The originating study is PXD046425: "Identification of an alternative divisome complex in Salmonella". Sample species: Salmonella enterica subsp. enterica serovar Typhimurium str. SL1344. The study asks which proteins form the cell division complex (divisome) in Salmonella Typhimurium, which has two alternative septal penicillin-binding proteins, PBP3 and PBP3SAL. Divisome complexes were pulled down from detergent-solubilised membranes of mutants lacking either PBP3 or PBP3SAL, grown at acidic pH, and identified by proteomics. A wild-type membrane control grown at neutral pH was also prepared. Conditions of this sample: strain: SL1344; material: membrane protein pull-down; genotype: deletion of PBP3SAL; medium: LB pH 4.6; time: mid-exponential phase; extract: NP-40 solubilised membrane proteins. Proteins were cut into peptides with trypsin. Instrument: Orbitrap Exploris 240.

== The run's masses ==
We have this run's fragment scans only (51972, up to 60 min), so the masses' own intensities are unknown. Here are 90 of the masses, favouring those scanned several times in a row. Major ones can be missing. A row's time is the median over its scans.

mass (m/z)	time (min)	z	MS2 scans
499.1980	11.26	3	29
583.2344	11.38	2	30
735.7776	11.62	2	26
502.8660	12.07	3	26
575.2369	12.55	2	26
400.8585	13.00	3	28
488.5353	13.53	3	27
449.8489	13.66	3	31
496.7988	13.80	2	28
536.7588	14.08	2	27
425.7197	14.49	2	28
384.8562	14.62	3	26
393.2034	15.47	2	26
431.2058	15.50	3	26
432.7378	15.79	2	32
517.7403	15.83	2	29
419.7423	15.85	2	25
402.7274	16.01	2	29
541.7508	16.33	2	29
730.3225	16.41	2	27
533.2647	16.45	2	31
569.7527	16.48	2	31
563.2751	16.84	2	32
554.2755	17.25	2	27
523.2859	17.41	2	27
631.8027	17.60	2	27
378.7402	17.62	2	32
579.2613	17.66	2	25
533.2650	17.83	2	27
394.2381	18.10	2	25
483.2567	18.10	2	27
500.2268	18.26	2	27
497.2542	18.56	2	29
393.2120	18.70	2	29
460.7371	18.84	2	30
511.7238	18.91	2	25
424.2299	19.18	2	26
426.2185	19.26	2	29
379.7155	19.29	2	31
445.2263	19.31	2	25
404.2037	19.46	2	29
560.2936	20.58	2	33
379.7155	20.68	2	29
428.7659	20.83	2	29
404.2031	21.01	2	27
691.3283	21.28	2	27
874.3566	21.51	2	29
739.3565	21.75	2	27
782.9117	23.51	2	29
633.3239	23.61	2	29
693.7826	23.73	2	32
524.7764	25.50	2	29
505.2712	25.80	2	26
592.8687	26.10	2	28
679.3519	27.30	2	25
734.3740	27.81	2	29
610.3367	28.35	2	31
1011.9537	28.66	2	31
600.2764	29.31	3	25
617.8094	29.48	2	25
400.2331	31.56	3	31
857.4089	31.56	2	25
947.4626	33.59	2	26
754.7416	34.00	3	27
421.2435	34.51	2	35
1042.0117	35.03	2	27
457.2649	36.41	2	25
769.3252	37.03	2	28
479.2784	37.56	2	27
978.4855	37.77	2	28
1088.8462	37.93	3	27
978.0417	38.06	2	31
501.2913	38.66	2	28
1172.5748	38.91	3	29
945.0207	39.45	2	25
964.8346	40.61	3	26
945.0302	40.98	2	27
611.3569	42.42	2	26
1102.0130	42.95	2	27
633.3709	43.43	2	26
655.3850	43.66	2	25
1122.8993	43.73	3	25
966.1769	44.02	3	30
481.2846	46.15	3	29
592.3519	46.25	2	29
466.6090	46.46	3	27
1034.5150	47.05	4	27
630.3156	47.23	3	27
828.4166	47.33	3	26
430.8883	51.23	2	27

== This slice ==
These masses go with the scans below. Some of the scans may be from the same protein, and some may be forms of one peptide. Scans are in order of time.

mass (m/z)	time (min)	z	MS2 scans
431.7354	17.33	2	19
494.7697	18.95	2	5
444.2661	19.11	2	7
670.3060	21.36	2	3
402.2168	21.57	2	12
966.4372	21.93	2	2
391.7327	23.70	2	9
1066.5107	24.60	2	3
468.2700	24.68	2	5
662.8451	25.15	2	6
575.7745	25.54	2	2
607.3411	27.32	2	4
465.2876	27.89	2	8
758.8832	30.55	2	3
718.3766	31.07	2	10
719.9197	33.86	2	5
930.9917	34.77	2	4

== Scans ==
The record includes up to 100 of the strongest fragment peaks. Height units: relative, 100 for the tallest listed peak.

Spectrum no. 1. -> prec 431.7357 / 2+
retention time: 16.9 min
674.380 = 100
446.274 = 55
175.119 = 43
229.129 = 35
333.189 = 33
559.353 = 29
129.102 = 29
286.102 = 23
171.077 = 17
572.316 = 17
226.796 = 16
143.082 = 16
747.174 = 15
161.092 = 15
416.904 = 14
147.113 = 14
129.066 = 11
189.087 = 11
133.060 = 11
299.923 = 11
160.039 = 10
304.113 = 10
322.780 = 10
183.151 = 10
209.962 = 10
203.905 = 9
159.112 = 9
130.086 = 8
Ions assigned: 175.119 -> y1+, 333.189 -> y3+, 446.274 -> y4+, 559.353 -> y5+, 674.380 -> y6+, 189.087 -> b2+, 304.113 -> b3+, 229.129 -> y2-NH3+, 171.077 -> b2-H2O+, 286.102 -> b3-H2O+, 161.092 -> a2+
Candidate: STDIISAR (confidence 99%)

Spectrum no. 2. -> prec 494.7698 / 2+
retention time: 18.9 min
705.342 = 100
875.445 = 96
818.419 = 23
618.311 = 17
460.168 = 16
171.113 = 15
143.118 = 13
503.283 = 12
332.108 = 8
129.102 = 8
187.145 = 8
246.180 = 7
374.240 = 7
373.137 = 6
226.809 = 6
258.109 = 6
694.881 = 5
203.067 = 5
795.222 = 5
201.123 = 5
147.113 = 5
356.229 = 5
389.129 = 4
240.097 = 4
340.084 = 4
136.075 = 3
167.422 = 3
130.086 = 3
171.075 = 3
Ions assigned: 147.113 -> y1+, 246.180 -> y2+, 374.240 -> y3+, 503.283 -> y4+, 618.311 -> y5+, 705.342 -> y6+, 818.419 -> y7+, 875.445 -> y8+, 171.113 -> b2+, 129.102 -> y1-H2O+, 130.086 -> y1-NH3+, 356.229 -> y3-H2O+, 143.118 -> a2+, 201.123 -> int(IS), 203.067 -> int(SD), 240.097 -> int(EQ-H2O), 258.109 -> int(EQ), 332.108 -> int(SDE), 373.137 -> int(DEQ), 460.168 -> int(SDEQ)
Candidate: LGISDEQVK (confidence 99%)

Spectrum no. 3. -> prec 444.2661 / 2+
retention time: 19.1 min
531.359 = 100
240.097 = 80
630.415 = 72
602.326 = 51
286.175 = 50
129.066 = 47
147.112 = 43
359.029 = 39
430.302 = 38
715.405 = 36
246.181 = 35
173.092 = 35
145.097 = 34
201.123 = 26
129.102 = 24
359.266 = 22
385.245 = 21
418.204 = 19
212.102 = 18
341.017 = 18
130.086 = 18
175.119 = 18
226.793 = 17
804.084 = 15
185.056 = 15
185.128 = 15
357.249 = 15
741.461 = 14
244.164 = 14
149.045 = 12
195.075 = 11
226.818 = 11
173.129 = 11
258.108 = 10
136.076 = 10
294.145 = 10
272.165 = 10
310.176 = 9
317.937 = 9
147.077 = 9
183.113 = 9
Ions assigned: 147.112 -> y1+, 246.181 -> y2+, 359.266 -> y3+, 430.302 -> y4+, 630.415 -> y6+, 258.108 -> b2+, 129.102 -> y1-H2O+, 130.086 -> y1-NH3+, 240.097 -> b2-H2O+, 145.097 -> int(TA-CO), 173.092 -> int(TA), 173.129 -> int(VT-CO), 183.113 -> int(VT-H2O), 185.128 -> int(AL), 201.123 -> int(VT), 286.175 -> int(TAL), 385.245 -> int(VTAL)
Candidate: EQVTALVK (confidence 95%)

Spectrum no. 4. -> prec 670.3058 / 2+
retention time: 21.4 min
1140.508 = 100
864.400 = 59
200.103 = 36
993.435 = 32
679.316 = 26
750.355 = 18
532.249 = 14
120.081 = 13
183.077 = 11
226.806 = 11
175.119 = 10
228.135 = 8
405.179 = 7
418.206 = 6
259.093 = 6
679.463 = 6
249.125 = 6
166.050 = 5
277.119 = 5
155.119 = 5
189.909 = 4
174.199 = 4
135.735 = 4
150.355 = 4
Ions assigned: 175.119 -> y1+, 418.206 -> y3+, 532.249 -> y4+, 679.316 -> y5+, 750.355 -> y6+, 864.400 -> y7+, 993.435 -> y8+, 1140.508 -> y9+, 200.103 -> b2+, 183.077 -> b2-NH3+, 249.125 -> int(FE-CO), 277.119 -> int(FE), 405.179 -> int(QFE), 120.081 -> immonium F
Candidate: AQFENAFNNER (confidence 99%)

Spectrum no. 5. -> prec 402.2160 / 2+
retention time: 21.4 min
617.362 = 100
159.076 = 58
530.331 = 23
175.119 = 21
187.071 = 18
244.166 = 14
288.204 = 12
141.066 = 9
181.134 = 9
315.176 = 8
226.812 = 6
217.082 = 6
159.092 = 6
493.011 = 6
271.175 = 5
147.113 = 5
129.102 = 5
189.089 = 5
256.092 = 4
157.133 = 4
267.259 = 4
Ions assigned: 175.119 -> y1+, 288.204 -> y2+, 530.331 -> y4+, 617.362 -> y5+, 187.071 -> b2+, 271.175 -> y2-NH3+, 256.092 -> b3-H2O+, 159.076 -> a2+, 189.089 -> int(SE-CO), 217.082 -> int(SE)
Candidate: DASELLR (confidence 90%)

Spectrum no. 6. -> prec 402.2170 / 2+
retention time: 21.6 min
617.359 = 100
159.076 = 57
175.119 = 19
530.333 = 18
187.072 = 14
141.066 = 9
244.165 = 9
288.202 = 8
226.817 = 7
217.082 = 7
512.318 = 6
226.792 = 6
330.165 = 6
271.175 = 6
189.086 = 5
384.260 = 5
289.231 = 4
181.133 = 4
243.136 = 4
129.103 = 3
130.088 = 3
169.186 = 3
The same precursor as scan 5 and at about the same time. Recurring here: that scan's b2+, y1+, y2+, y4+ and y5+.
Ions assigned: 175.119 -> y1+, 288.202 -> y2+, 530.333 -> y4+, 617.359 -> y5+, 187.072 -> b2+, 271.175 -> y2-NH3+, 384.260 -> y3-NH3+, 512.318 -> y4-H2O+, 159.076 -> a2+, 189.086 -> int(SE-CO), 217.082 -> int(SE), 330.165 -> int(SEL)
Candidate: DASELLR (confidence 90%)

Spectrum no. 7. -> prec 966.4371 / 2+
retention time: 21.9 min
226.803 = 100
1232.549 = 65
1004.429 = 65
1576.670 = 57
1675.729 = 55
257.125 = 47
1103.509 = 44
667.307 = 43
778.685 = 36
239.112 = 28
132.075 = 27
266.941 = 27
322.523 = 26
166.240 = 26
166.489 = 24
Ions assigned: 667.307 -> y5+, 1004.429 -> y8+, 1103.509 -> y9+, 1232.549 -> y10+, 1576.670 -> y13+, 1675.729 -> y14+, 257.125 -> b2+, 239.112 -> b2-H2O+
Candidate: QQVTDQEVSSYYDQNK (confidence 90%)

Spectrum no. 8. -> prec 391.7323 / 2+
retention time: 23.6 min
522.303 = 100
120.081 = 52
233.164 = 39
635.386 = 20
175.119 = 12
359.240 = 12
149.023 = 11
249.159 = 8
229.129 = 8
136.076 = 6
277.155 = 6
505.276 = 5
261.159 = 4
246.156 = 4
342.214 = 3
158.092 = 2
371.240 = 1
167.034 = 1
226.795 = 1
Ions assigned: no ion series assigned
Candidate: not identified

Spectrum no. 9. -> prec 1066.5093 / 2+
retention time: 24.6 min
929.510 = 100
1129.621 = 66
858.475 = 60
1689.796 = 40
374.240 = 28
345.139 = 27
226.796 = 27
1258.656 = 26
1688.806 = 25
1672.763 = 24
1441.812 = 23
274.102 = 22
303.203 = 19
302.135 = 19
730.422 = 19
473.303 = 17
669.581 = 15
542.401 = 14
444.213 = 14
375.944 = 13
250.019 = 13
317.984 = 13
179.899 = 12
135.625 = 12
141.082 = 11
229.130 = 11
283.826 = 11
Ions assigned: 303.203 -> y3+, 374.240 -> y4+, 473.303 -> y5+, 730.422 -> y7+, 858.475 -> y9+, 929.510 -> y10+, 1129.621 -> y12+, 1258.656 -> y13+, 1688.806 -> y17+, 302.135 -> b3+, 444.213 -> b5+, 274.102 -> int(SDA), 345.139 -> int(SDAA), 1689.796 -> y17+ 13C
Candidate: VSDAASNDNESLAGAEQVAGVK (confidence 90%)

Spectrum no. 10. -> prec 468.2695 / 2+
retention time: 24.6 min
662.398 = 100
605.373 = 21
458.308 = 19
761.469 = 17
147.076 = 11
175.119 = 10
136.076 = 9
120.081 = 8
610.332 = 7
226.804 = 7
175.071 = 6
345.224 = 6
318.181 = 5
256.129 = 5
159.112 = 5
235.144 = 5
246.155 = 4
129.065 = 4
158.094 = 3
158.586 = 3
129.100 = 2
Ions assigned: 175.119 -> y1+, 246.155 -> y2+, 345.224 -> y3+, 458.308 -> y4+, 605.373 -> y5+, 662.398 -> y6+, 761.469 -> y7+, 175.071 -> b2+, 158.094 -> y1-NH3+, 256.129 -> b3-H2O+, 147.076 -> a2+, 318.181 -> int(GFL), 120.081 -> immonium F
Candidate: SSVGFLVAR (confidence 99%)

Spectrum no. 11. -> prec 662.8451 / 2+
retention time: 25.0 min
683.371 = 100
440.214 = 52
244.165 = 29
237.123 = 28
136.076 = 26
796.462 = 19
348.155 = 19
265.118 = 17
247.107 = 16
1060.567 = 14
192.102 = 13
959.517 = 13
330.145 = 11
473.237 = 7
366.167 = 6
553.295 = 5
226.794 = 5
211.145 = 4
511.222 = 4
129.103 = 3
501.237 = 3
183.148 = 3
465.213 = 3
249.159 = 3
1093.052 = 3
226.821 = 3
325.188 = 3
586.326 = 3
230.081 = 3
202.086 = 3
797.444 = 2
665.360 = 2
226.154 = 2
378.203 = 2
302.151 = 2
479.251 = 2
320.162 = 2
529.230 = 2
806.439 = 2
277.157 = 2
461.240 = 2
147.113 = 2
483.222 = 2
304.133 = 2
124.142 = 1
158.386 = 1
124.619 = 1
Ions assigned: 147.113 -> y1+, 244.165 -> y2+, 473.237 -> y4+, 586.326 -> y5+, 683.371 -> y6+, 796.462 -> y7+, 959.517 -> y8+, 1060.567 -> y9+, 265.118 -> b2+, 366.167 -> b3+, 529.230 -> b4+, 129.103 -> y1-H2O+, 226.154 -> y2-H2O+, 665.360 -> y6-H2O+, 247.107 -> b2-H2O+, 348.155 -> b3-H2O+, 511.222 -> b4-H2O+, 237.123 -> a2+, 501.237 -> a4+, 183.148 -> int(IP-CO), 211.145 -> int(IP), 249.159 -> int(YI-CO), 277.157 -> int(YI), 325.188 -> int(PIN), 378.203 -> int(TYI), 440.214 -> int(PIND), 479.251 -> int(TTYI), 136.076 -> immonium Y
Candidate: YTTYIPINDPK (confidence 99%)

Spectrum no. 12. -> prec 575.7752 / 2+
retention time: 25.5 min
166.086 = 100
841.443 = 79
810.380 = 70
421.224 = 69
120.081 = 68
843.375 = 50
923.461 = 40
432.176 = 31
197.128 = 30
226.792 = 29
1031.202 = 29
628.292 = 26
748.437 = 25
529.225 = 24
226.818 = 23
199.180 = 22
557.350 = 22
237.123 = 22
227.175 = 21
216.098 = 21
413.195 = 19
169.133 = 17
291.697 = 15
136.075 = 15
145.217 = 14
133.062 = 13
Ions assigned: 166.086 -> y1+, 237.123 -> y2+, 432.176 -> b4+, 529.225 -> b5+, 628.292 -> b6+, 120.081 -> immonium F
Candidate: TSQDPVSQAAF (confidence 99%)

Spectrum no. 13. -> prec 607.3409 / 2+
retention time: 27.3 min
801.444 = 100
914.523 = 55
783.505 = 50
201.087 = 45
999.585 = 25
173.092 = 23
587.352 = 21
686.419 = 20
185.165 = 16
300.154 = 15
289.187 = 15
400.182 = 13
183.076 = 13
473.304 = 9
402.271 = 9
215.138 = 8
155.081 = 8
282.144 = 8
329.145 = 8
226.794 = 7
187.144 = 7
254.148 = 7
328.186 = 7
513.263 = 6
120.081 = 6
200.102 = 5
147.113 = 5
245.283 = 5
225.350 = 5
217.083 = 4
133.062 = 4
Ions assigned: 147.113 -> y1+, 289.187 -> y3+, 402.271 -> y4+, 473.304 -> y5+, 587.352 -> y6+, 686.419 -> y7+, 801.444 -> y8+, 914.523 -> y9+, 201.087 -> b2+, 300.154 -> b3+, 183.076 -> b2-H2O+, 282.144 -> b3-H2O+, 173.092 -> a2+, 328.186 -> int(VID), 329.145 -> int(DVN), 400.182 -> int(DVNA)
Candidate: EAVIDVNALAAK (confidence 99%)

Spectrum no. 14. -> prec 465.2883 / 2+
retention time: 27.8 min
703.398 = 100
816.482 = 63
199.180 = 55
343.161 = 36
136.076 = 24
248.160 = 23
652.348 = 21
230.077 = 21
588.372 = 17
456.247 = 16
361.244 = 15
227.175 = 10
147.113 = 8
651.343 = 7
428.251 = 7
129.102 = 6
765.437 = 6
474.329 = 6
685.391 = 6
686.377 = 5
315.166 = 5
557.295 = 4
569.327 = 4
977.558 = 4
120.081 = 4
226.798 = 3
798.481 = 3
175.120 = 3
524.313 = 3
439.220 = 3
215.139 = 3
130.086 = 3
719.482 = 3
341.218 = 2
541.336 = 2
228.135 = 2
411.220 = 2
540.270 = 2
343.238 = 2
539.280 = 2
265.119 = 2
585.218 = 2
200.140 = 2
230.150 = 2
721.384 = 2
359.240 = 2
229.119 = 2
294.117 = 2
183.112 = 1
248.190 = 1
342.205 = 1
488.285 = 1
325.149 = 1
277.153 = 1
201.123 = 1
Ions assigned: 147.113 -> y1+, 248.160 -> y2+, 361.244 -> y3+, 474.329 -> y4+, 588.372 -> y5+, 703.398 -> y6+, 816.482 -> y7+, 227.175 -> b2+, 342.205 -> b3+, 456.247 -> b4+, 569.327 -> b5+, 129.102 -> y1-H2O+, 130.086 -> y1-NH3+, 230.150 -> y2-H2O+, 343.238 -> y3-H2O+, 685.391 -> y6-H2O+, 686.377 -> y6-NH3+, 439.220 -> b4-NH3+, 199.180 -> a2+, 428.251 -> a4+, 541.336 -> a5+, 200.140 -> int(NL-CO), 201.123 -> int(LD-CO), 215.139 -> int(LT), 228.135 -> int(NL), 229.119 -> int(LD), 230.077 -> int(DN), 341.218 -> int(NLL), 343.161 -> int(LDN)
Candidate: LLDNLLTK (confidence 99%)

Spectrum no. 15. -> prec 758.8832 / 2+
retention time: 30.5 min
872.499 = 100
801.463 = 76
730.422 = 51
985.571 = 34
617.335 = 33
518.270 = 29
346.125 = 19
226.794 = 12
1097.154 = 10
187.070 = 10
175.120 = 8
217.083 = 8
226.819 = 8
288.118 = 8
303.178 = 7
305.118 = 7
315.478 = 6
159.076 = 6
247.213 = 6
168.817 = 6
Ions assigned: 175.120 -> y1+, 303.178 -> y2+, 518.270 -> y4+, 617.335 -> y5+, 730.422 -> y6+, 801.463 -> y7+, 872.499 -> y8+, 985.571 -> y9+, 187.070 -> b2+, 288.118 -> b3+, 159.076 -> a2+, 217.083 -> int(TD), 346.125 -> int(ETD)
Candidate: GETDELAALVSQQR (confidence 99%)

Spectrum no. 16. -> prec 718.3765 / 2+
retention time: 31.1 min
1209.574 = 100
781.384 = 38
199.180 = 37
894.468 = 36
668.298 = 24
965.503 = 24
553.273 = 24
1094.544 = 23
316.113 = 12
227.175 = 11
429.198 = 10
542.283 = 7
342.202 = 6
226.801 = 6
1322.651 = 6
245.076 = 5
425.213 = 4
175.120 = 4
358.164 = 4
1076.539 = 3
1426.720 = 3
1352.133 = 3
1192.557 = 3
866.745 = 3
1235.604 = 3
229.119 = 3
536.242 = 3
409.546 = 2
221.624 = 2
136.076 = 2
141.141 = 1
Ions assigned: 175.120 -> y1+, 425.213 -> y3+, 553.273 -> y4+, 668.298 -> y5+, 781.384 -> y6+, 894.468 -> y7+, 965.503 -> y8+, 1094.544 -> y9+, 1209.574 -> y10+, 1322.651 -> y11+, 227.175 -> b2+, 342.202 -> b3+, 542.283 -> b5+, 536.242 -> y4-NH3+, 1076.539 -> y9-H2O+, 1192.557 -> y10-NH3+, 199.180 -> a2+, 229.119 -> int(ID), 245.076 -> int(DE), 316.113 -> int(DEA), 429.198 -> int(IDEA), 136.076 -> immonium Y
Candidate: LIDEALLDQYSR (confidence 99%)

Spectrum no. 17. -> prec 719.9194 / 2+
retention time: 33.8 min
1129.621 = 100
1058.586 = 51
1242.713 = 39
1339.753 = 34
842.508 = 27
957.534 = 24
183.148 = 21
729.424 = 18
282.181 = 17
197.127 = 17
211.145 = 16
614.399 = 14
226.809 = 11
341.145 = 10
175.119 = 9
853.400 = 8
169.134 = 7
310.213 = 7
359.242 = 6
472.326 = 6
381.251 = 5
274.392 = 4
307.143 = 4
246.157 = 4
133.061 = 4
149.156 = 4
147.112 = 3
Ions assigned: 175.119 -> y1+, 246.157 -> y2+, 359.242 -> y3+, 472.326 -> y4+, 614.399 -> y6+, 729.424 -> y7+, 842.508 -> y8+, 957.534 -> y9+, 1058.586 -> y10+, 1129.621 -> y11+, 1242.713 -> y12+, 1339.753 -> y13+, 197.127 -> b2+, 310.213 -> b3+, 381.251 -> b4+, 169.134 -> a2+, 183.148 -> int(PL-CO), 211.145 -> int(PL), 282.181 -> int(PLA)
Candidate: VPLATDIDAAIIAR (confidence 99%)

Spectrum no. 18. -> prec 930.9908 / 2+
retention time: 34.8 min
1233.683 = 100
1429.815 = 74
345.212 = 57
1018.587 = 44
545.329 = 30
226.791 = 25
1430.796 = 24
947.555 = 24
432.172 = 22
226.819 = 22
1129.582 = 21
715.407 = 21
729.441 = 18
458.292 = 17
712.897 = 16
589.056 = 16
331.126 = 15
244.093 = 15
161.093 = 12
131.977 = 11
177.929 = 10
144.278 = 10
Ions assigned: 345.212 -> y3+, 458.292 -> y4+, 545.329 -> y5+, 729.441 -> y7+, 947.555 -> y9+, 1018.587 -> y10+, 1233.683 -> y12+, 1429.815 -> y14+, 715.407 -> y14++, 432.172 -> b4+, 161.093 -> a2+, 244.093 -> int(QD), 331.126 -> int(SQD)
Candidate: TSQDPVSQAAFALSLPTK (confidence 90%)

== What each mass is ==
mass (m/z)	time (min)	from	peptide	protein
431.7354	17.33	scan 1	STDIISAR	Periplasmic chaperone PpiD (A0A718VLR6)
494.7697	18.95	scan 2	LGISDEQVK	Periplasmic chaperone PpiD (A0A718VLR6)
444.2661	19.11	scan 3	EQVTALVK	Periplasmic chaperone PpiD (A0A718VLR6)
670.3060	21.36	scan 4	AQFENAFNNER	Periplasmic chaperone PpiD (A0A718VLR6)
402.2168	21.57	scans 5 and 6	DASELLR	-
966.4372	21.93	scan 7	QQVTDQEVSSYYDQNK	Periplasmic chaperone PpiD (A0A718VLR6)
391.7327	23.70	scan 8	unassigned	-
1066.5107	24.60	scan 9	VSDAASNDNESLAGAEQVAGVK	Periplasmic chaperone PpiD (A0A718VLR6)
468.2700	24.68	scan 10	SSVGFLVAR	Periplasmic chaperone PpiD (A0A718VLR6)
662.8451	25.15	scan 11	YTTYIPINDPK	ftsH
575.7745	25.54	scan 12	TSQDPVSQAAF	Periplasmic chaperone PpiD (A0A718VLR6)
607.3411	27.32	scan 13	EAVIDVNALAAK	Periplasmic chaperone PpiD (A0A718VLR6)
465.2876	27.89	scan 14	LLDNLLTK	ftsH
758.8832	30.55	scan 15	GETDELAALVSQQR	Periplasmic chaperone PpiD (A0A718VLR6)
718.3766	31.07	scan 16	LIDEALLDQYSR	Periplasmic chaperone PpiD (A0A718VLR6)
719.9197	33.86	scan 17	VPLATDIDAAIIAR	ftsH
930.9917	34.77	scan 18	TSQDPVSQAAFALSLPTK	Periplasmic chaperone PpiD (A0A718VLR6)

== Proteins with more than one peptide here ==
- Scans 1, 2, 3, 4, 7, 9, 10, 12, 13, 15, 16 and 18: 12 peptides of Periplasmic chaperone PpiD (G1W59_19000, A0A718VLR6). These scans cover residues 53-63, 95-106, 110-118, 178-191, 195-222, 303-310, 344-352, 391-412, 484-491 and 535-552 of its 623 residues.
- Scans 11, 14 and 17: 3 peptides of ATP-dependent zinc metalloprotease FtsH (ftsH, P63343). These scans cover residues 66-84 and 338-351 of its 644 residues.